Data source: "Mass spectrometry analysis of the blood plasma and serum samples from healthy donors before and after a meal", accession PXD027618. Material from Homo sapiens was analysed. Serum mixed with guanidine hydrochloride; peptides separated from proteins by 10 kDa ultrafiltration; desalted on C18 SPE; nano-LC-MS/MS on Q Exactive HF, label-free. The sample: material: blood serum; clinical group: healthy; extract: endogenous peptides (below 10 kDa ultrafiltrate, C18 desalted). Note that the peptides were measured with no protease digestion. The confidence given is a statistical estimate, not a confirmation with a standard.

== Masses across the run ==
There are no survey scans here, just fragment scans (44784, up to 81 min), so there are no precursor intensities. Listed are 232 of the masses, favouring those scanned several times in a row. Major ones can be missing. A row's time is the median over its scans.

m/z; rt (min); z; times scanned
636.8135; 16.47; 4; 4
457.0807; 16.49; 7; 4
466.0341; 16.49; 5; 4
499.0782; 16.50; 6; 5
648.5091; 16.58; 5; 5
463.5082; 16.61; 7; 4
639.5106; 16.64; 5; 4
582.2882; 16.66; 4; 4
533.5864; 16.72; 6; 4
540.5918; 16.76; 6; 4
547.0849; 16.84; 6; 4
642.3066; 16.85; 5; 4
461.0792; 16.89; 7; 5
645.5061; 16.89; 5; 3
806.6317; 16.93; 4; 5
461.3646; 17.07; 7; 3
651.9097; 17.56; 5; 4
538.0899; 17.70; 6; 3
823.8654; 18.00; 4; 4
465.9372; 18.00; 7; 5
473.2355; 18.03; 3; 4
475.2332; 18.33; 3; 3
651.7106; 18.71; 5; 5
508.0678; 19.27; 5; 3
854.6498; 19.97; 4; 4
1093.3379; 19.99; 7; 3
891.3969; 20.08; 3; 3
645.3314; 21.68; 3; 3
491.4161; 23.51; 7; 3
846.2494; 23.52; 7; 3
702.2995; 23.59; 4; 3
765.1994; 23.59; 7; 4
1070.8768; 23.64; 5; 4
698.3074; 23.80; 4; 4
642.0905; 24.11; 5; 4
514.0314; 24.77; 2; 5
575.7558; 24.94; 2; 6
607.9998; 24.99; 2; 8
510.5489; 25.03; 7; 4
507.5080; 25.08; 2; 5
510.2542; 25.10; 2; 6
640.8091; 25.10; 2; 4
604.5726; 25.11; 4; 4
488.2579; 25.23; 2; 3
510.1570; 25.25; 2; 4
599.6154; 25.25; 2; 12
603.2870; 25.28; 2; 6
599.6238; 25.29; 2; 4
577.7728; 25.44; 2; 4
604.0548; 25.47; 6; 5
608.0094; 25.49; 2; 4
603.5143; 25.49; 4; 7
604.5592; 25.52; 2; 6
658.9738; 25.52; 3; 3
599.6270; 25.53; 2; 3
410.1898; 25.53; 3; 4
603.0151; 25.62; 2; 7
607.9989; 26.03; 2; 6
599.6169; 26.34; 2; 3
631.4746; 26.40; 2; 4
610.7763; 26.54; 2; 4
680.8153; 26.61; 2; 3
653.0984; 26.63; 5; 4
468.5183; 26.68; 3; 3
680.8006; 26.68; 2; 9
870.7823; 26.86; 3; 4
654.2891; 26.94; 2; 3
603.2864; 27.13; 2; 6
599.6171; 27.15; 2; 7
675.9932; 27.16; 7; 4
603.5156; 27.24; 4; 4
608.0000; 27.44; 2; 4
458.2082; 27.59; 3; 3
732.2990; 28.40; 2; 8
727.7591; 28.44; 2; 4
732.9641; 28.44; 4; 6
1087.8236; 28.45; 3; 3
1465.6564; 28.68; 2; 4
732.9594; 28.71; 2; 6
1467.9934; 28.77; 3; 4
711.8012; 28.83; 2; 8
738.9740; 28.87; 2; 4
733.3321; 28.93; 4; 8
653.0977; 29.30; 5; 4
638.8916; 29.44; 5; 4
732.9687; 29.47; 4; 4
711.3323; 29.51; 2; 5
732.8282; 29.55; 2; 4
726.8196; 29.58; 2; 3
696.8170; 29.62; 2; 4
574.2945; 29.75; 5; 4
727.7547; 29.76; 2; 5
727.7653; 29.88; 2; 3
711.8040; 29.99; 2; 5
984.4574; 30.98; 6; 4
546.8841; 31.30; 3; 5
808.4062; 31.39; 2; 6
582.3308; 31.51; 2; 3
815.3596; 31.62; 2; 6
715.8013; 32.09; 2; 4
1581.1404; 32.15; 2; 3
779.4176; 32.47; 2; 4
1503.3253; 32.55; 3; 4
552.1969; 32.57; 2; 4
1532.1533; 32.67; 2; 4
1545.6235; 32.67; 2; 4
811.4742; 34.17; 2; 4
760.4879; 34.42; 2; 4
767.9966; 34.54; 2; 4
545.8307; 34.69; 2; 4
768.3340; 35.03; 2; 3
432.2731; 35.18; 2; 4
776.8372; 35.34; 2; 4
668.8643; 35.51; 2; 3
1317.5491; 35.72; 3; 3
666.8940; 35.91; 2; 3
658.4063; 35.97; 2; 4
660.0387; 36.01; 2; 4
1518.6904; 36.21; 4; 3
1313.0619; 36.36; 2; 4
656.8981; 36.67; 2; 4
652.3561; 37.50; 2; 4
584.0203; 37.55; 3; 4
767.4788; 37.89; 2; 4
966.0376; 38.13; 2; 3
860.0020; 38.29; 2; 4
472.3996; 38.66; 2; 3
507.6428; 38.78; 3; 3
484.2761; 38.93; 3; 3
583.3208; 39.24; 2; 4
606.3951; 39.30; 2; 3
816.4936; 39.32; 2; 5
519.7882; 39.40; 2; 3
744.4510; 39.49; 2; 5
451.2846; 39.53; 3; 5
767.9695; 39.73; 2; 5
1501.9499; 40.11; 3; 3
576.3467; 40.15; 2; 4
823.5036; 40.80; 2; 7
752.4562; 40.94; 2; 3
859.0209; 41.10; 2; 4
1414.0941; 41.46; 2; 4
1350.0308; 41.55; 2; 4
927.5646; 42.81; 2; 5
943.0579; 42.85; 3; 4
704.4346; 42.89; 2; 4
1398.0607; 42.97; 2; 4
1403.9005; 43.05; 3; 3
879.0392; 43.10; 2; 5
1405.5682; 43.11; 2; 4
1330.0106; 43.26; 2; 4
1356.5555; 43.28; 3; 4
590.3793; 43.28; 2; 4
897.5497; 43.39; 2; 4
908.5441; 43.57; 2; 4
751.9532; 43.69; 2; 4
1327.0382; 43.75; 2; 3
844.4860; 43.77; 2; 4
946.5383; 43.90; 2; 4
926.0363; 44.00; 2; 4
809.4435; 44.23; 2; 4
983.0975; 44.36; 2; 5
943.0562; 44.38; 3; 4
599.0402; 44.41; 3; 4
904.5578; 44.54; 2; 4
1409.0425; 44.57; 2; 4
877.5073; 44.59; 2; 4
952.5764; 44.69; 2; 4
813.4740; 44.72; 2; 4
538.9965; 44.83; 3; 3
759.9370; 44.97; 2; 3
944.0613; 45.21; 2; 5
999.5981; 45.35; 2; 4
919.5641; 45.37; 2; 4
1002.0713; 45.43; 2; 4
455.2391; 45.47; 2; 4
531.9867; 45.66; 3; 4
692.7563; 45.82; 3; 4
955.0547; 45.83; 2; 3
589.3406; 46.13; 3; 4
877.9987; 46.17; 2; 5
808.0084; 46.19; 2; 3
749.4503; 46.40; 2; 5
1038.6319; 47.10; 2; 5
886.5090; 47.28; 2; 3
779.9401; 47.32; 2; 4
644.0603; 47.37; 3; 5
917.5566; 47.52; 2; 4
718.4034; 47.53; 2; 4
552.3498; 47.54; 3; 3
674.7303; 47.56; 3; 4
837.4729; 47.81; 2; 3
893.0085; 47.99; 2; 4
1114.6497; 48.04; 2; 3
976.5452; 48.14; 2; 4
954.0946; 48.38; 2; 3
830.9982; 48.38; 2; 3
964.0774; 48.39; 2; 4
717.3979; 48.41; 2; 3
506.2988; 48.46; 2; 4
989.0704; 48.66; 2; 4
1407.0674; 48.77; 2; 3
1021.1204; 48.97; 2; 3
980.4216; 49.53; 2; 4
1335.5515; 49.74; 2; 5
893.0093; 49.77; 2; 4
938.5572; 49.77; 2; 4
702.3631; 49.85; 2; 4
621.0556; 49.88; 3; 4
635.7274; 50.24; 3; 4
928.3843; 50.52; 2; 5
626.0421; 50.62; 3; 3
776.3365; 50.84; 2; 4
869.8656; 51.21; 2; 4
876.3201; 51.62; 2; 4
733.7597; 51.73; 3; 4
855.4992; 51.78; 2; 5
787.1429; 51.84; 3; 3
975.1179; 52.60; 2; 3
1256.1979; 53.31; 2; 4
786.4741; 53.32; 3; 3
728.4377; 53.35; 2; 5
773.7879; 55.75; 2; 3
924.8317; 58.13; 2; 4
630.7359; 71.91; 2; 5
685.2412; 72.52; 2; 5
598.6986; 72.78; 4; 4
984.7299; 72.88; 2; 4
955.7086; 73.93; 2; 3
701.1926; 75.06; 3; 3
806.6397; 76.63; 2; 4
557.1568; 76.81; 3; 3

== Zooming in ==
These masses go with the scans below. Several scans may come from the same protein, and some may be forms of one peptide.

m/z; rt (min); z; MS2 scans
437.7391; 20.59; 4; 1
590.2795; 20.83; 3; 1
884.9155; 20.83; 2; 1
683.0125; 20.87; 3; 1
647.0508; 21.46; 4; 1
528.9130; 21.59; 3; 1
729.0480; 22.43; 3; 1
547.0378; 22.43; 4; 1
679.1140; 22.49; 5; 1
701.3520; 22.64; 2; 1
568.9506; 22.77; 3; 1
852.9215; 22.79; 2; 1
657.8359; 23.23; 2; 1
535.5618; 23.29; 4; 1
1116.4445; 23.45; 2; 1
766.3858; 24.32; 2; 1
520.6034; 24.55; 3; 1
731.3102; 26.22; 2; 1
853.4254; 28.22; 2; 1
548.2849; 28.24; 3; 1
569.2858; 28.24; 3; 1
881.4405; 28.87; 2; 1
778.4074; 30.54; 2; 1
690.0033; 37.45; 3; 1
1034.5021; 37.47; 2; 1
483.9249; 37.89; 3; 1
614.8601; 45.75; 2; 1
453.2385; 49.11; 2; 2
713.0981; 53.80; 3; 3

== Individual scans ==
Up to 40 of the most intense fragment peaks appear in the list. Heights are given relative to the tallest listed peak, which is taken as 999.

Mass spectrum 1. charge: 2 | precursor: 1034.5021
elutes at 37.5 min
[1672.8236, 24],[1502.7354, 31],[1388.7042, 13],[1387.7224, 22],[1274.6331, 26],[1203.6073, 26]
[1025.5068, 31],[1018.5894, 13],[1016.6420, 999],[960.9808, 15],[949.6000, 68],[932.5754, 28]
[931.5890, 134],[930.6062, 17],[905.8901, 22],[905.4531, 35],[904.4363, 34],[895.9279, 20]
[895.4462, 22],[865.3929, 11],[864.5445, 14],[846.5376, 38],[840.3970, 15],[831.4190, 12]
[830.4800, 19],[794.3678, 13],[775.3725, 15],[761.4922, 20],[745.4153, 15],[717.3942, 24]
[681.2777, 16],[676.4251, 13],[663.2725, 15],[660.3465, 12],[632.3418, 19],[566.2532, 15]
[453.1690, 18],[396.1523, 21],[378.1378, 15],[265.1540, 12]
Best candidate: EEHGIDLAGSDRGASALQLE
Est. probability: 99%
Lower-ranked matches: none in contention
Annotated peaks:
905.45 y18^2
904.44 b18^2
1025.51 precursor-H2O^2
1502.74 y15
1203.61 y12
1274.63 y13
1672.82 y17
1387.72 y14
396.15 b3
895.93 b18-NH3^2
453.17 b4
681.28 b6
566.25 b5
840.40 b17^2
378.14 b3-H2O
960.98 b19^2
663.27 b6-H2O
794.37 b7
660.35 y6
865.39 b8

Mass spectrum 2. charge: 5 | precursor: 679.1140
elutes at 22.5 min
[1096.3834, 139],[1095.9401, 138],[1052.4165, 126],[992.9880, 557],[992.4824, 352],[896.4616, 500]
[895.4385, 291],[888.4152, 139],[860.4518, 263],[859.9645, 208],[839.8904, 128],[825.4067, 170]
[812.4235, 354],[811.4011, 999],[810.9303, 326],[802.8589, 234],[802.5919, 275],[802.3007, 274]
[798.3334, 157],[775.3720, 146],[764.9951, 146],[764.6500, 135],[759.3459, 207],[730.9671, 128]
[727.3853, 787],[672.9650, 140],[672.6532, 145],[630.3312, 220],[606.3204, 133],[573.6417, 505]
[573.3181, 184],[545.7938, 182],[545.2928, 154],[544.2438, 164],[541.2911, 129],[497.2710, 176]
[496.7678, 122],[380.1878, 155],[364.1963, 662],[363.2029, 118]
Best candidate: unassigned

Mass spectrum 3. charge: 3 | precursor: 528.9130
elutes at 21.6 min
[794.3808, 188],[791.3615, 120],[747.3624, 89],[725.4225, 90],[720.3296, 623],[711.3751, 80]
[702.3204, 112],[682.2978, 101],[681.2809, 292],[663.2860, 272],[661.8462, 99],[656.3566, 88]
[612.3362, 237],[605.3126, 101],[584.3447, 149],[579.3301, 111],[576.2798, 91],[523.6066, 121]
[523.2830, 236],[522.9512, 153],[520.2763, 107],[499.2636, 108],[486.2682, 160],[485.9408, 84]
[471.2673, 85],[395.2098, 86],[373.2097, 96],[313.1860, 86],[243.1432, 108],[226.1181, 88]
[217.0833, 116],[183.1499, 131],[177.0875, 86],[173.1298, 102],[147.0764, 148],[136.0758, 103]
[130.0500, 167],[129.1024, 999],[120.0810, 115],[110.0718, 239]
Against scan 1, this peptide measures about 483.27 Da lighter. Recurring here: that scan's b6 and b7. Moved by the same mass: that scan's y12 to 720.33 (y8 here), y13 to 791.36 (y9 here).
Best candidate: EEHGIDLAGSDRGASA
Est. probability: 90%
Lower-ranked matches: none in contention
Annotated peaks:
720.33 y8
681.28 b6
663.29 b6-H2O
110.07 imm H
794.38 b7
791.36 y9
702.32 y8-H2O
576.28 y6
177.09 y2

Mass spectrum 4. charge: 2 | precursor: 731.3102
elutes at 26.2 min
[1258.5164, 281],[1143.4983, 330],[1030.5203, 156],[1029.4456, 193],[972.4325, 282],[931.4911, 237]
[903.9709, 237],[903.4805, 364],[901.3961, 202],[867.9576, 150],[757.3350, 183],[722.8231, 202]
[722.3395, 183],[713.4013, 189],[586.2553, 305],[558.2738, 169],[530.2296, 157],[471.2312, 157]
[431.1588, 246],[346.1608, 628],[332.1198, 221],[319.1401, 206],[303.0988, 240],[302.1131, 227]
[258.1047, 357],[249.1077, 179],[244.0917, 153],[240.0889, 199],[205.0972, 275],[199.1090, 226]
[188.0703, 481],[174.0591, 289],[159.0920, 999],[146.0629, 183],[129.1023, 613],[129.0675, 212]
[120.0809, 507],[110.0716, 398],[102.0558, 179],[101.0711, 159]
Best candidate: DSFVHGNSGAGNNW
Est. probability: 99%
Lower-ranked matches: none in contention
Annotated peaks:
159.09 imm W
120.08 imm F
110.07 imm H
1143.50 b12
586.26 b5
972.43 b10
205.10 y1
302.11 y2-NH3
332.12 b3-H2O
319.14 y2
901.40 b9
1029.45 b11
757.34 b7
558.27 a5

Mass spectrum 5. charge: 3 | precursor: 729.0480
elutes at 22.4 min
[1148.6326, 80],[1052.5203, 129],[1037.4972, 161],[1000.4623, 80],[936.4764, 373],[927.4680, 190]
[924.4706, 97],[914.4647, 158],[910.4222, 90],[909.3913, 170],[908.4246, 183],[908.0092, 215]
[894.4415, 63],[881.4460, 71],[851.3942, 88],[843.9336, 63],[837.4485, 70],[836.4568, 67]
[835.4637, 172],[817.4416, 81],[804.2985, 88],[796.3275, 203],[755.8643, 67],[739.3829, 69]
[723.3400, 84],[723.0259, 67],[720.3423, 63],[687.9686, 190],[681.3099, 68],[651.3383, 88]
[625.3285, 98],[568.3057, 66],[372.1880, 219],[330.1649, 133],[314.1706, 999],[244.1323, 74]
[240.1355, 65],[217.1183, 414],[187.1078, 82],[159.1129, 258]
Best candidate: SVNQDHDLKPLGPKSGPTPPT
Est. probability: 90%
Lower-ranked matches: none in contention
Annotated peaks:
314.17 y3
217.12 y2
936.48 b18^2
159.11 a2
796.33 b7
927.47 b18-H2O^2
909.39 b8
1037.50 b9
187.11 b2
1148.63 y12
837.45 b16^2
568.31 int(PKSGPT)

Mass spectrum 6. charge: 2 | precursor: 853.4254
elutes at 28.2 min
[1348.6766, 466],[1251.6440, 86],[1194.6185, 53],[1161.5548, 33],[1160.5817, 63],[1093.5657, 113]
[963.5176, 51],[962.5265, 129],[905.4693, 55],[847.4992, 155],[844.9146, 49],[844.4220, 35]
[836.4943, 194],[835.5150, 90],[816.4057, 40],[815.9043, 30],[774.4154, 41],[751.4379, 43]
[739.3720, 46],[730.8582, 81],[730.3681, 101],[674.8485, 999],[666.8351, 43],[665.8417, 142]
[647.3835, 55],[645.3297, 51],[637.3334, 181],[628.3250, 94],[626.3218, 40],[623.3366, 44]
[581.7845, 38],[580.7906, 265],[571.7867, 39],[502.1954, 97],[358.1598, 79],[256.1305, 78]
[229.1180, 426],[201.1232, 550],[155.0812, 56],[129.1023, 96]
Best candidate: DLEPGTMDSIRSSKLG
Est. probability: 99%
Lower-ranked matches: none in contention
Annotated peaks:
674.85 y13^2
201.12 a2
1348.68 y13
229.12 b2
847.50 y8
665.84 y13-H2O^2
962.53 y9
1093.57 y10
730.37 y14-H2O^2
502.20 int(PGTMD)
1251.64 y12
730.86 y14-NH3^2
358.16 b3
256.13 int(PGT)
155.08 int(PG)
647.38 y6
1194.62 y11
844.91 precursor-NH3^2
739.37 y14^2
626.32 y12^2
816.41 b15^2 isotope
844.42 precursor-H2O^2
815.90 b15^2

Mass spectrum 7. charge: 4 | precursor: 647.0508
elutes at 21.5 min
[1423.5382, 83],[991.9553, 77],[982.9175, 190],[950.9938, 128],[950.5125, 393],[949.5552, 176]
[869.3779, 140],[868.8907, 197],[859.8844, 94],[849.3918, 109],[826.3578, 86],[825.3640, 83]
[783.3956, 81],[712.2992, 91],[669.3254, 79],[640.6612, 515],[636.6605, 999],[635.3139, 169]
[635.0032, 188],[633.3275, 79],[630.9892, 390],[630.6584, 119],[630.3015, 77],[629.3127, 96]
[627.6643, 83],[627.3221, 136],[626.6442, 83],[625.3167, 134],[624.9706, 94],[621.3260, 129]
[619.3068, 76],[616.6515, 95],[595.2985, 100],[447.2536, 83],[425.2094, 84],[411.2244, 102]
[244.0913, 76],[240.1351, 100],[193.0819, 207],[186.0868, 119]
Best candidate: GQKPPLSTENSHEDESPMKNVSSS
Est. probability: 60%
Lower-ranked matches: none in contention
Annotated peaks:
193.08 y2
868.89 b16^2
982.92 b18^2
621.33 y6
186.09 b2
859.88 b16-H2O^2
425.21 y8^2
825.36 b15^2
630.30 b12-NH3^2

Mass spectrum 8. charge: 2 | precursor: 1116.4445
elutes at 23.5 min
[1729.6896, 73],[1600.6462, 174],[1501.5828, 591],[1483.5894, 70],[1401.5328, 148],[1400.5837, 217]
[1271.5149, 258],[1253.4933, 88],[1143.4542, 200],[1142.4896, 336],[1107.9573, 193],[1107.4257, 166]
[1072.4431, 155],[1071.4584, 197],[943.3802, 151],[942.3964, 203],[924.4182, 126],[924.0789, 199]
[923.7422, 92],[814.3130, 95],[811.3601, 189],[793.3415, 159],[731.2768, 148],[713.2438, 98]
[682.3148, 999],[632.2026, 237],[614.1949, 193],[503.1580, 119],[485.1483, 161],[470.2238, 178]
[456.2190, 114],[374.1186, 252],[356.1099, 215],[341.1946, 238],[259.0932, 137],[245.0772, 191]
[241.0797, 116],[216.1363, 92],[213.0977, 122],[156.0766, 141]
Best candidate: EEDEEVTEEAEMEPEDKGH
Est. probability: 99%
Lower-ranked matches: none in contention
Annotated peaks:
682.31 y6
1501.58 y13
1142.49 y10
1271.51 y11
374.12 b3
341.19 y3
632.20 b5
1400.58 y12
356.11 b3-H2O
942.40 y8
1143.45 b10-H2O
1071.46 y9
614.19 b5-H2O
245.08 int(ED)
811.36 y7
470.22 int(PEDK)
1107.43 precursor-H2O^2
485.15 b4-H2O
793.34 y7-H2O
731.28 b6
156.08 y1
259.09 b2
213.10 y2
503.16 b4
241.08 b2-H2O
456.22 y4
814.31 b7-H2O
1253.49 y11-H2O
1729.69 y15
1483.59 y13-H2O

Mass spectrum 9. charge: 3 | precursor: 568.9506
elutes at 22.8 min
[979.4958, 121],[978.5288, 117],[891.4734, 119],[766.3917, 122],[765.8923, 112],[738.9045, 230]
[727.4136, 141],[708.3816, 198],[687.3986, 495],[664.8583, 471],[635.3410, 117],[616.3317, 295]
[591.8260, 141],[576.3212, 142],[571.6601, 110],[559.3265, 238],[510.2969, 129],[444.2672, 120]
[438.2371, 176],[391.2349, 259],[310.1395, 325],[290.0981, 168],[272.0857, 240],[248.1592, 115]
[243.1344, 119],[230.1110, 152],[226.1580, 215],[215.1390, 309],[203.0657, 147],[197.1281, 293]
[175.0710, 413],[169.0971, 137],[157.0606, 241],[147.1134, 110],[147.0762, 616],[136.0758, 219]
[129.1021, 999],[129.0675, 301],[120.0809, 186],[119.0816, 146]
Best candidate: SSDSPPRPQPAFKYQ
Est. probability: 99%
Lower-ranked matches: none in contention
Annotated peaks:
147.08 y1
664.86 y11^2
175.07 b2
310.14 y2
616.33 y10^2
157.06 b2-H2O
272.09 b3-H2O
136.08 imm Y
708.38 y12^2
120.08 imm F
438.24 y3
290.10 b3
576.32 int(PPRPQ)
766.39 y13^2 isotope
765.89 y13^2

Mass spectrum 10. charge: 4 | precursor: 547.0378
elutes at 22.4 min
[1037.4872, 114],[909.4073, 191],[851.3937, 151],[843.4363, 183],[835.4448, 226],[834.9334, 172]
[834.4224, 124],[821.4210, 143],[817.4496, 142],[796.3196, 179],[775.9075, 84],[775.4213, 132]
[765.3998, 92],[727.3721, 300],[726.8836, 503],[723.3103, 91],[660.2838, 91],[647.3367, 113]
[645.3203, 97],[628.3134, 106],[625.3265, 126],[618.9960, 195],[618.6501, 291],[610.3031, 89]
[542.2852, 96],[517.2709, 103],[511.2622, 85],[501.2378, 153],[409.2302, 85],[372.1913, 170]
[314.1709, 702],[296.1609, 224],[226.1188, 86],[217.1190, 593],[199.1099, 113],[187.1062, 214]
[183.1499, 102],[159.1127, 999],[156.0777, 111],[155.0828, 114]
Same neutral mass as scan 5, in a different charge state and at about the same time. The peaks in common include scan 5's b2, b7, b8, b9, y2 and y3.
Best candidate: SVNQDHDLKPLGPKSGPTPPT
Est. probability: 90%
Lower-ranked matches: none in contention
Annotated peaks:
159.11 a2
314.17 y3
217.12 y2
296.16 y3-H2O
187.11 b2
909.41 b8
796.32 b7
155.08 int(GP)
1037.49 b9
199.11 y2-H2O
765.40 b14^2

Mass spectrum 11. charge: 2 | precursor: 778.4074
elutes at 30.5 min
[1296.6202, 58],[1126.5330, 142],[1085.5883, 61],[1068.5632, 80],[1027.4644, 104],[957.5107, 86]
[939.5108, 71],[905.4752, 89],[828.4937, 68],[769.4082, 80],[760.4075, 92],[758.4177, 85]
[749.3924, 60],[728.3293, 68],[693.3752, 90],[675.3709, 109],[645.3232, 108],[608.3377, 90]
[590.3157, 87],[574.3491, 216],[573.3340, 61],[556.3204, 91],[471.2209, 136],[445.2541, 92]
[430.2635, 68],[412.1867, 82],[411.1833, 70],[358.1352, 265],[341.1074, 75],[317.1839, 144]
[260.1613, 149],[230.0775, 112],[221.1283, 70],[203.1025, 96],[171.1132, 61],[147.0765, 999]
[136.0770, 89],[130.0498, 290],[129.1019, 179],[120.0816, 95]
Best candidate: DNQLQEGKNVIGLQ
Est. probability: 99%
Lower-ranked matches: none in contention
Annotated peaks:
147.08 y1
130.05 y1-NH3
358.14 b3
260.16 y2
317.18 y3
1126.53 b10
471.22 b4
230.08 b2
1027.46 b9
769.41 precursor-H2O^2
1068.56 y10-NH3
341.11 b3-NH3
939.51 y9-H2O
728.33 b6
430.26 y4
828.49 y8
171.11 int(IG)
1085.59 y10

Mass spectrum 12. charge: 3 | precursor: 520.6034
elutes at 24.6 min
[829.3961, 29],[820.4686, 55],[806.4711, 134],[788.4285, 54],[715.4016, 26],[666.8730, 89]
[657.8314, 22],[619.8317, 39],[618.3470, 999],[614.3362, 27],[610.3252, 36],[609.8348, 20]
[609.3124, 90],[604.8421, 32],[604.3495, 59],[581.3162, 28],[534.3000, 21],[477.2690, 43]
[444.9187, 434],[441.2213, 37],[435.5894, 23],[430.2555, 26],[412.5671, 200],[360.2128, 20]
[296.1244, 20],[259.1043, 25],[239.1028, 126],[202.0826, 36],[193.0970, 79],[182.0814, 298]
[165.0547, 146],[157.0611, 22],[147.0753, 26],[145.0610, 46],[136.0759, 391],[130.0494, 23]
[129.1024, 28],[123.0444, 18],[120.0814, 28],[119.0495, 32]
Best candidate: [Acetyl]-ANRGPAYGLSREVQ
Est. probability: 90%
Lower-ranked matches: none in contention
Annotated peaks:
136.08 imm Y
609.31 b6
788.43 y7
441.22 b4
829.40 b8
581.32 a6
147.08 y1
130.05 y1-NH3
657.83 b12^2

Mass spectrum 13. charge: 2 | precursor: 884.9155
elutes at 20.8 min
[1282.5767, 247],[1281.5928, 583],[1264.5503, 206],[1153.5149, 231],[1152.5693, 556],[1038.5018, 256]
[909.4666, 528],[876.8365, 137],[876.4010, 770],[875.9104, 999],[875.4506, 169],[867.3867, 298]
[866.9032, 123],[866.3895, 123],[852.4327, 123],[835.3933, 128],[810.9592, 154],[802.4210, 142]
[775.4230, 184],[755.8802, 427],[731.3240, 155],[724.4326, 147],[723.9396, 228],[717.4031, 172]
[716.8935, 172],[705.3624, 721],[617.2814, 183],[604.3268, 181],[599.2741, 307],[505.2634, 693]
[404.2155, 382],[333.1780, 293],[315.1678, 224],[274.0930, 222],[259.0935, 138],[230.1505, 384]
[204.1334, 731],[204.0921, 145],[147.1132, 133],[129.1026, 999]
Best candidate: EETKENEGFTVTAEGK
Est. probability: 99%
Lower-ranked matches: none in contention
Annotated peaks:
129.10 y1-H2O
875.91 precursor-H2O^2
876.40 precursor-NH3^2
204.13 y2
705.36 y13^2
505.26 y5
1281.59 y12
1152.57 y11
909.47 y9
755.88 y14^2
230.15 int(TK)
404.22 y4
599.27 b5-H2O
333.18 y3
1038.50 y10
315.17 y3-H2O
1264.55 b11
617.28 b5
604.33 y6
731.32 b6
259.09 b2
147.11 y1
852.43 y8

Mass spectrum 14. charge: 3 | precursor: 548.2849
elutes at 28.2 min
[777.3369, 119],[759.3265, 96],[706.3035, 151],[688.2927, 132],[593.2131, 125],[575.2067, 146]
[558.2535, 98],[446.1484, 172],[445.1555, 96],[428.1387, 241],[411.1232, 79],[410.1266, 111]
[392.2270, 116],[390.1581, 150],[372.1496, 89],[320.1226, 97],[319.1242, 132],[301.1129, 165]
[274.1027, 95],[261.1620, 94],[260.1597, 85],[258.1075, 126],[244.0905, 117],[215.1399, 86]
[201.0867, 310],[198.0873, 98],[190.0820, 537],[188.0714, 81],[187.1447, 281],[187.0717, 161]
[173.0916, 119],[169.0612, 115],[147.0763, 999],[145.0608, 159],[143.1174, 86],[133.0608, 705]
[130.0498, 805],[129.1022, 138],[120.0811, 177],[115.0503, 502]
Against scan 11, the neutral mass is about 87.03 Da heavier. Recurring here: scan 11's y1 and y2. Shifted by that mass: scan 11's b4 to 558.25 (b5 here).
Best candidate: SDNQLQEGKNVIGLQ
Est. probability: 60%
Lower-ranked matches: none in contention
Annotated peaks:
147.08 y1
130.05 y1-NH3
428.14 b4-NH3
558.25 b5
260.16 y2

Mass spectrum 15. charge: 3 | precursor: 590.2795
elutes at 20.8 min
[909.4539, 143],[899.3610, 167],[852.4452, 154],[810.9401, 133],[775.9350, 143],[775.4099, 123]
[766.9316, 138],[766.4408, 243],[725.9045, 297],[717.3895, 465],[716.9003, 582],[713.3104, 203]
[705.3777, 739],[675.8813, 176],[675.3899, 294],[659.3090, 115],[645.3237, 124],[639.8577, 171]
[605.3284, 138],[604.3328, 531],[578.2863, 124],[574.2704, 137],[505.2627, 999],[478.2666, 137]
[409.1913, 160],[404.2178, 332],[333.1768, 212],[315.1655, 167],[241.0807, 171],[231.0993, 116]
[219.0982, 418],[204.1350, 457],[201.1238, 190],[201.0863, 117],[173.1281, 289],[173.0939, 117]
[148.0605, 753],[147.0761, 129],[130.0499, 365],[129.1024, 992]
The same neutral mass as scan 13, at another charge and at about the same time. The peaks in common include that scan's y2, y3, y4, y5, y6 and y8.
Best candidate: EETKENEGFTVTAEGK
Est. probability: 99%
Lower-ranked matches: none in contention
Annotated peaks:
505.26 y5
129.10 y1-H2O
705.38 y7
604.33 y6
204.14 y2
404.22 y4
333.18 y3
713.31 b6-H2O
241.08 b2-H2O
315.17 y3-H2O
852.45 y8
231.10 a2

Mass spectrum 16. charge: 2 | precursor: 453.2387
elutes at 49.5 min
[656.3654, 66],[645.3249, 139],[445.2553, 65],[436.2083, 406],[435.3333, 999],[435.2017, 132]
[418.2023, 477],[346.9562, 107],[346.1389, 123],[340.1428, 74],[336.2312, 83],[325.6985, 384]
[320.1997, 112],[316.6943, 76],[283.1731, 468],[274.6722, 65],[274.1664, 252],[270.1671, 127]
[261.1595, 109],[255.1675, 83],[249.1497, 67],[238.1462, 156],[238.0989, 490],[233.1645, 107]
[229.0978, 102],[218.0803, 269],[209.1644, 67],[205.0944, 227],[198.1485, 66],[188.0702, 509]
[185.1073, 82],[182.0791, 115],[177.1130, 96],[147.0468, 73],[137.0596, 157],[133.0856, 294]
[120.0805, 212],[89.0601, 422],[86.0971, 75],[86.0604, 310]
Best candidate: none found

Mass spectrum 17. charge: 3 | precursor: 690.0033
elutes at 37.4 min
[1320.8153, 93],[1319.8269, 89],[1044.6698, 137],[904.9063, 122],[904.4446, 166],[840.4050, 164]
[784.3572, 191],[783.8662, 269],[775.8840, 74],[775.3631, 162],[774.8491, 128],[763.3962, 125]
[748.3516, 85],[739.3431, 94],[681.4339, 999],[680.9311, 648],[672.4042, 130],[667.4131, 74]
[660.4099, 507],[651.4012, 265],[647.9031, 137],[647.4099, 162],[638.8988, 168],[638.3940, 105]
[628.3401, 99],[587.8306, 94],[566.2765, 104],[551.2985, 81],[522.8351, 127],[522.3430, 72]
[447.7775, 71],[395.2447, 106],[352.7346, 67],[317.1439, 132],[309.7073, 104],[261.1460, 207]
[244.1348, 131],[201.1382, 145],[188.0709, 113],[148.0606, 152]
Best candidate: EEHGIDLAGSDRGASALQLE
Est. probability: 90%
Lower-ranked matches: none in contention
Annotated peaks:
783.87 b16^2
261.15 y2
904.44 b18^2
840.41 b17^2
775.36 b16-NH3^2
148.06 y1
774.85 b16-H2O^2
739.34 b15-H2O^2
748.35 b15^2

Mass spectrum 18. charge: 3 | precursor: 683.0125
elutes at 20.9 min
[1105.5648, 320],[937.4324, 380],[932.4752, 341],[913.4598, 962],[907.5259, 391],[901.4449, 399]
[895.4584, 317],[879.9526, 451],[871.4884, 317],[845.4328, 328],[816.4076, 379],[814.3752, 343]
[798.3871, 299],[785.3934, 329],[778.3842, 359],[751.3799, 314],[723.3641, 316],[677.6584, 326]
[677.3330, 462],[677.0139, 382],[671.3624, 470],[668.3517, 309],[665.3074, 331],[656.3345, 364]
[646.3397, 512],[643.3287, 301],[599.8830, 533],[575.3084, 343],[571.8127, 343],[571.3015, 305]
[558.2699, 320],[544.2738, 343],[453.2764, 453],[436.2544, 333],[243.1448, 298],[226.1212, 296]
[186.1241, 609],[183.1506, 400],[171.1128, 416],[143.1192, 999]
Best candidate: GLMDGKGGGKDVSAQATGKNVG
Est. probability: 90%
Lower-ranked matches: none in contention
Annotated peaks:
143.12 a2
646.34 y7
677.33 precursor-NH3^3
879.95 b19^2
171.11 b2
901.44 b10
677.01 precursor-H2O^3
778.38 b17-H2O^2
575.31 y6
932.48 y10
845.43 y9
558.27 b12^2
723.36 y16^2
243.14 int(GKG)

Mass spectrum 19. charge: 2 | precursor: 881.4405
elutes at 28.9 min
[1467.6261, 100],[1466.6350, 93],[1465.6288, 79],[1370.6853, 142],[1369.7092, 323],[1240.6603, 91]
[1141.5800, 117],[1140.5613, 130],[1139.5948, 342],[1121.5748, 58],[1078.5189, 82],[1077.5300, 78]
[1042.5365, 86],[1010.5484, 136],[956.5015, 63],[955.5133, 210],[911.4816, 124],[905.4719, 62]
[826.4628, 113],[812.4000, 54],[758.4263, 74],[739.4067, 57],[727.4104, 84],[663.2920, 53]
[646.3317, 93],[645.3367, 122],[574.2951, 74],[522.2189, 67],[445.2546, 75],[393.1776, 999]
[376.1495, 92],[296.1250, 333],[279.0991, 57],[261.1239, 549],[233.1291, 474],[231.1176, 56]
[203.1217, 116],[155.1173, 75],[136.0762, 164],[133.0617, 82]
Best candidate: VMPSPKVSDTVVEPYN
Est. probability: 99%
Lower-ranked matches: none in contention
Annotated peaks:
393.18 y3
261.12 int(PY)
233.13 int(PY-CO)
296.13 y2
1369.71 b13
136.08 imm Y
1141.58 b11
203.12 a2
826.46 b8
376.15 y3-NH3
1240.66 b12
1042.54 b10
133.06 y1
522.22 y4
739.41 b7
279.10 y2-NH3
231.12 b2

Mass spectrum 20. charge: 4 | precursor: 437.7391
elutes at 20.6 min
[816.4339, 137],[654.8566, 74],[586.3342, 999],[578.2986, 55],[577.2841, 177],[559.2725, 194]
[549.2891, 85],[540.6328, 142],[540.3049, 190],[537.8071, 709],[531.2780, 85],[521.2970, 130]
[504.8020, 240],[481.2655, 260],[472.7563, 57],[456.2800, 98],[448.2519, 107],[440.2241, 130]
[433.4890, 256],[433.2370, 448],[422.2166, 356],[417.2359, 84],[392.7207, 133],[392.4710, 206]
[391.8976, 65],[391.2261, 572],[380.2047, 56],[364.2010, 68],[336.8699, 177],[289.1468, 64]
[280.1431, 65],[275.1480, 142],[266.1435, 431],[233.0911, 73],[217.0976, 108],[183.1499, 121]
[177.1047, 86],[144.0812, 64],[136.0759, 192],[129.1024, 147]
Best candidate: EGPRHPLQPRERLY
Est. probability: 99%
Lower-ranked matches: none in contention
Annotated peaks:
586.33 y9^2
537.81 y8^2
391.23 y9^3
433.24 b11^3
422.22 b4-H2O
481.27 y7^2
433.49 precursor-NH3^4
559.27 b5-H2O
136.08 imm Y
540.30 y13^3
577.28 b5
816.43 y6-NH3
521.30 y12^3
440.22 b4
549.29 a5
417.24 y6^2
654.86 y10^2
280.14 b5-H2O^2
289.15 b5^2
472.76 y7-NH3^2

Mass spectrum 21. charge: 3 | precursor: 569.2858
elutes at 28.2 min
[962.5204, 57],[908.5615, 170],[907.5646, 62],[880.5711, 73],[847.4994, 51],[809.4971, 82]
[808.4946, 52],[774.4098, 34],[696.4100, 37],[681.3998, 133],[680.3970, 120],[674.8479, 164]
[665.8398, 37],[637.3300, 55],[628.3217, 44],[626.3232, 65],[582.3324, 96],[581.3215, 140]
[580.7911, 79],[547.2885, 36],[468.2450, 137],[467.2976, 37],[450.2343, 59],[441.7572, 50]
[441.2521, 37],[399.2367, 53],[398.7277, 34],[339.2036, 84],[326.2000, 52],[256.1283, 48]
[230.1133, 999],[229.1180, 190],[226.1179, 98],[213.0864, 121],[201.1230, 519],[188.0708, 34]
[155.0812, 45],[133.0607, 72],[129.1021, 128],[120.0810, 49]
Same neutral mass as scan 6, in a different charge state and at about the same time. Shared peaks include scan 6's b2, y8, y9, y12^2 and y13^2.
Best candidate: DLEPGTMDSIRSSKLG
Est. probability: 90%
Lower-ranked matches: none in contention
Annotated peaks:
201.12 a2
229.12 b2
674.85 y13^2
626.32 y12^2
450.23 y13^3
962.52 y9
847.50 y8
256.13 int(PGT)
665.84 y13-H2O^2
547.29 y10^2

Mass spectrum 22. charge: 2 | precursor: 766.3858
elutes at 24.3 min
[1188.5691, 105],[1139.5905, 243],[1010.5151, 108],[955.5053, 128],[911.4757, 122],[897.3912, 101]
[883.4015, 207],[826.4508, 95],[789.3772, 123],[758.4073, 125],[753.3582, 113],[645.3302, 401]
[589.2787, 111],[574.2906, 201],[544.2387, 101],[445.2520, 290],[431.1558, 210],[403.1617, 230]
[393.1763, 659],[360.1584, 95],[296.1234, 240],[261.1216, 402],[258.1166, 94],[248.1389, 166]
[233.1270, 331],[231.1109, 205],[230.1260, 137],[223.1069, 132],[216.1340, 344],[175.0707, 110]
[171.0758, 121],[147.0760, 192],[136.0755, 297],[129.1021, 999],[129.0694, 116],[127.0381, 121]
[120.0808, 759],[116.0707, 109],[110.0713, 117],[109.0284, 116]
Relative to scan 19, this peptide measures about 230.11 Da lighter. Shared peaks include that scan's y2 and y3. Moved by the same mass: that scan's b11 to 911.48 (b9 here), b13 to 1139.59 (b11 here).
Best candidate: PSPKVSDTVVEPYN
Est. probability: 60%
Lower-ranked matches: none in contention
Annotated peaks:
393.18 y3
136.08 imm Y
1139.59 b11
296.12 y2
911.48 b9

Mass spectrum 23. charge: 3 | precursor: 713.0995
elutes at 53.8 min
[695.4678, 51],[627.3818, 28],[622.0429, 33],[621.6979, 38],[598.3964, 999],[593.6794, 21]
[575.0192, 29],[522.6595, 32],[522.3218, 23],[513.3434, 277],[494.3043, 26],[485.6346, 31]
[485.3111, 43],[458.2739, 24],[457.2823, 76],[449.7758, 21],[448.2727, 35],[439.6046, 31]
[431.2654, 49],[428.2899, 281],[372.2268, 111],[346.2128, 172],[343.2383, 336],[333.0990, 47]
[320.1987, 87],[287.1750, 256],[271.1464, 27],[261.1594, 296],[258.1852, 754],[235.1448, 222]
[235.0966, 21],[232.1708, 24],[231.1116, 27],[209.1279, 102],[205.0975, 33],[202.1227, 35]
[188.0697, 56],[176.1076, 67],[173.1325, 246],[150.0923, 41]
Best candidate: no peptide assigned

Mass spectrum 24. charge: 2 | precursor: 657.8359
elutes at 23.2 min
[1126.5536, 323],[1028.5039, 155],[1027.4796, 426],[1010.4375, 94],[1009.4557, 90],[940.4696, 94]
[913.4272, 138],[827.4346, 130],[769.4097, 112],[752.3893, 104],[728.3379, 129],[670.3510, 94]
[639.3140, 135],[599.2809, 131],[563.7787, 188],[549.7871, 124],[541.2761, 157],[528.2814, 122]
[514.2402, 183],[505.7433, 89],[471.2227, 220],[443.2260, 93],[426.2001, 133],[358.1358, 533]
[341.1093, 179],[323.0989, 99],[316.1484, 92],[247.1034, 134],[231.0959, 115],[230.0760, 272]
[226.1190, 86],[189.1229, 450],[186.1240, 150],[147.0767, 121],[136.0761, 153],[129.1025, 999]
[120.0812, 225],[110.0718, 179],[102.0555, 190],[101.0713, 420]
Relative to scan 11, this peptide measures about 241.14 Da lighter. Recurring here: that scan's b2, b3, b4, b9 and b10. Moved by the same mass: that scan's y4 to 189.12 (y2 here).
Best candidate: DNQLQEGKNVIG
Est. probability: 99%
Lower-ranked matches: none in contention
Annotated peaks:
358.14 b3
189.12 y2
1027.48 b9
101.07 imm Q
1126.55 b10
230.08 b2
471.22 b4
102.06 imm E
563.78 b10^2
514.24 b9^2
341.11 b3-NH3
186.12 int(GK)
913.43 b8
599.28 b5
827.43 y8-NH3
1010.44 b9-NH3
443.23 a4
1009.46 b9-H2O

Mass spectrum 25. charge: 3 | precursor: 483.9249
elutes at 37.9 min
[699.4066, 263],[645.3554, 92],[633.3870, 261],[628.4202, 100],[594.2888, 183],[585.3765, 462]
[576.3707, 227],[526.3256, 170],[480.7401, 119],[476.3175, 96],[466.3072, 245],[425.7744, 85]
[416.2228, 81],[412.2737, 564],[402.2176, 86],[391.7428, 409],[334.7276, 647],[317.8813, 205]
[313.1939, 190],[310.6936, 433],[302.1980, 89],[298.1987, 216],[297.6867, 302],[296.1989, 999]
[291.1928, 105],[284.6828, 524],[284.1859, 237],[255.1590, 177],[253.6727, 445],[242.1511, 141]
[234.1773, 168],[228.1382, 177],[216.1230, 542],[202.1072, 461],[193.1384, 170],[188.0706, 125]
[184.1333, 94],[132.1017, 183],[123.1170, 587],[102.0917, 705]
Best candidate: THRIHWESASLL
Est. probability: 90%
Lower-ranked matches: none in contention
Annotated peaks:
594.29 b10-H2O^2
132.10 y1
480.74 b7^2
645.36 b5
416.22 b6^2

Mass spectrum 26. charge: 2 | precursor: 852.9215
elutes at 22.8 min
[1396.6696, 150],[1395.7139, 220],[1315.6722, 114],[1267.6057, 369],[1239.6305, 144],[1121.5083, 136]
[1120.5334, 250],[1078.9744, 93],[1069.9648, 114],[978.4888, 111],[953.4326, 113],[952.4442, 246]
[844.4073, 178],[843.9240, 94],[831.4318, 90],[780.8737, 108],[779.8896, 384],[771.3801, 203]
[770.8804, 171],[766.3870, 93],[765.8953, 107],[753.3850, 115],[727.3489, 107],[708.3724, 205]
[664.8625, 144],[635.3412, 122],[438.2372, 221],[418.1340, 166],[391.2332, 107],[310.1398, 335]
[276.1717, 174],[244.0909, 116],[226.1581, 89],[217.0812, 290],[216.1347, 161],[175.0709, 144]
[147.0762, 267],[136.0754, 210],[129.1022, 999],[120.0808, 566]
Same neutral mass as scan 9, in a different charge state and at about the same time. Recurring here: that scan's b2, y1, y2, y3, y11^2, y12^2 and y13^2.
Best candidate: SSDSPPRPQPAFKYQ
Est. probability: 99%
Lower-ranked matches: none in contention
Annotated peaks:
120.08 imm F
779.89 b14^2
1267.61 b12
310.14 y2
147.08 y1
1120.53 b11
952.44 b9
438.24 y3
1395.71 b13
136.08 imm Y
708.37 y12^2
771.38 b14-NH3^2
844.41 precursor-NH3^2
276.17 int(FK)
770.88 b14-H2O^2
664.86 y11^2
175.07 b2
753.39 y6
978.49 y8
727.35 b7
765.90 y13^2
843.92 precursor-H2O^2

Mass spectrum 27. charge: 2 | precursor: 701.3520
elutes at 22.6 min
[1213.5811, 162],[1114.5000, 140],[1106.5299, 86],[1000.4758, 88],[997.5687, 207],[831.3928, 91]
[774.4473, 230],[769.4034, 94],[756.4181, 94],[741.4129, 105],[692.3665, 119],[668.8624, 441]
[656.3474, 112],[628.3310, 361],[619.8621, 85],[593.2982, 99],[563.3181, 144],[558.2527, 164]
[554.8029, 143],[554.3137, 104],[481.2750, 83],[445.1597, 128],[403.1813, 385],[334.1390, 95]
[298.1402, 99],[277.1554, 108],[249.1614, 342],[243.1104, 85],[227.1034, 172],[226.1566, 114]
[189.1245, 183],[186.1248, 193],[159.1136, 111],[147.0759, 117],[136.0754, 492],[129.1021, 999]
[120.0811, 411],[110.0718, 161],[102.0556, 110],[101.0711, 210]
Against scan 24, this peptide measures about 87.03 Da heavier. Shared peaks include that scan's y2. Shifted by that mass: that scan's b3 to 445.16 (b4 here), b4 to 558.25 (b5 here), b8 to 1000.48 (b9 here), b9 to 1114.50 (b10 here), b10 to 1213.58 (b11 here).
Best candidate: SDNQLQEGKNVIG
Est. probability: 90%
Lower-ranked matches: none in contention
Annotated peaks:
101.07 imm Q
189.12 y2
558.25 b5
1213.58 b11
1114.50 b10
445.16 b4
102.06 imm E
1000.48 b9
Likely interfering peptide: YLQGAKIPKPEAS (2+, m/z 701.39): b2 277.16, y4 403.18, y6 628.33, y7 741.41, b7 774.45, y10 997.57

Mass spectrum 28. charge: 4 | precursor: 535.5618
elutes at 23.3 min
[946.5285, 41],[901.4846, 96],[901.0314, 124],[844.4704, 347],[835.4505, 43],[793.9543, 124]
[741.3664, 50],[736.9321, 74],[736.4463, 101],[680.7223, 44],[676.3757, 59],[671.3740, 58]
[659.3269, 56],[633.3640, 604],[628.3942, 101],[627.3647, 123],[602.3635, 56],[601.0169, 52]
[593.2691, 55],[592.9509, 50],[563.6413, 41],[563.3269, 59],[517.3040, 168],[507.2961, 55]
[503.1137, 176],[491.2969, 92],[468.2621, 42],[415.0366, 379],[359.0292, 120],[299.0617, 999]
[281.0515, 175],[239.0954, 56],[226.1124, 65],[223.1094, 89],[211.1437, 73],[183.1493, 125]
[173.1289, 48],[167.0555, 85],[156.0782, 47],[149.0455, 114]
Best candidate: [Acetyl]-AKPLTDSEKRKQISVRGLA
Est. probability: 90%
Lower-ranked matches: none in contention
Annotated peaks:
633.36 y17^3
844.47 y15^2
901.03 y16^2
793.95 y14^2
627.36 b16^3
628.39 y11^2
736.45 y13^2
491.30 y13^3
563.33 y15^3
602.36 y6
601.02 y16^3

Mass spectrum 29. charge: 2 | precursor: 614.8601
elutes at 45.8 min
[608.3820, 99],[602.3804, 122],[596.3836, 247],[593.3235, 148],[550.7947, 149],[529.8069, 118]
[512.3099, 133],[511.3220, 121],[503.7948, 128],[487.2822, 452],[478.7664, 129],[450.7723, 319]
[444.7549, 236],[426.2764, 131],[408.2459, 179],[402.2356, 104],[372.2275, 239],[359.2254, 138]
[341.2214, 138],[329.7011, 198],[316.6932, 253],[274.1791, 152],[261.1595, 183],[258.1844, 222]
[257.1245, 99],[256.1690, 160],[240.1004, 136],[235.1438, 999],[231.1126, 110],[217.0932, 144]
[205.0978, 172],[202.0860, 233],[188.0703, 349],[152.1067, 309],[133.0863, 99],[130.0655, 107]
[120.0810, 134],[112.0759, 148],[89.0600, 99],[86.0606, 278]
Best candidate: no confident match

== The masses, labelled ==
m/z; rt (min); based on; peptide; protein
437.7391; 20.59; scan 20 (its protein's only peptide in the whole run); EGPRHPLQPRERLY; PLEKHO2 (rests on one peptide)
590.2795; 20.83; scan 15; EETKENEGFTVTAEGK; C3
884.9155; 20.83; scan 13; EETKENEGFTVTAEGK; C3
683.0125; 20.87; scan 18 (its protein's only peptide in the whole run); GLMDGKGGGKDVSAQATGKNVG; AARS1 (rests on one peptide)
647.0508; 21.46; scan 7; GQKPPLSTENSHEDESPMKNVSSS (uncertain); FYB1, if the peptide is right
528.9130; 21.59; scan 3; EEHGIDLAGSDRGASA; TUBB1
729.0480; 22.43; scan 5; SVNQDHDLKPLGPKSGPTPPT; FYB1
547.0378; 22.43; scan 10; SVNQDHDLKPLGPKSGPTPPT; FYB1
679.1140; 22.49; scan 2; unlabelled; -
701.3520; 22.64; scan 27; SDNQLQEGKNVIG; TAGLN2
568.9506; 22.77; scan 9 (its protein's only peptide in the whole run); SSDSPPRPQPAFKYQ; RTN4 (rests on one peptide)
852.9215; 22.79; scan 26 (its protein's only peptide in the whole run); SSDSPPRPQPAFKYQ; RTN4 (rests on one peptide)
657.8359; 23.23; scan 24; DNQLQEGKNVIG; TAGLN2
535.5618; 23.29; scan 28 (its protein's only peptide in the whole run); [Acetyl]-AKPLTDSEKRKQISVRGLA; PYGB (rests on one peptide)
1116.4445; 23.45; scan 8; EEDEEVTEEAEMEPEDKGH; TUBB1
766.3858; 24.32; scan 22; PSPKVSDTVVEPYN (uncertain); TUBB1 (or a close relative), if the peptide is right
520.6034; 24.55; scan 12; [Acetyl]-ANRGPAYGLSREVQ; TAGLN2
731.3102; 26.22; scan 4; DSFVHGNSGAGNNW; TUBB1
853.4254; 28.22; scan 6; DLEPGTMDSIRSSKLG; TUBB1
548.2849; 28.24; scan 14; SDNQLQEGKNVIGLQ (uncertain); TAGLN2, if the peptide is right
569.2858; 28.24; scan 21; DLEPGTMDSIRSSKLG; TUBB1
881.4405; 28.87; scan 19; VMPSPKVSDTVVEPYN; TUBB1 (or a close relative)
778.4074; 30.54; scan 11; DNQLQEGKNVIGLQ; TAGLN2
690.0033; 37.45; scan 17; EEHGIDLAGSDRGASALQLE; TUBB1
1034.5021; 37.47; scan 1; EEHGIDLAGSDRGASALQLE; TUBB1
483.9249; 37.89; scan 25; THRIHWESASLL; C3
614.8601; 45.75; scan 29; unlabelled; -
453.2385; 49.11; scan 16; unlabelled; -
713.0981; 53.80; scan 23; unlabelled; -

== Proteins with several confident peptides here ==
- Scans 1, 3, 4, 6, 8, 17, 19 and 21: 6 peptides of Tubulin beta-1 chain (TUBB1, Q9H4B7). These scans cover residues 26-45, 67-82, 88-101, 169-184 and 433-451 of its 451 residues. 1 of the peptides could also come from a close relative. Scan 22 may belong here too.
- Scans 11, 12, 24 and 27: 4 peptides of Transgelin-2 (TAGLN2, P37802). These scans cover residues 2-15 and 163-177 of its 199 residues. Scan 14 may belong here too.
- Scans 13, 15 and 25: 2 peptides of Complement C3 (C3, P01024). These scans cover residues 1308-1319 and 1322-1337 of its 1663 residues.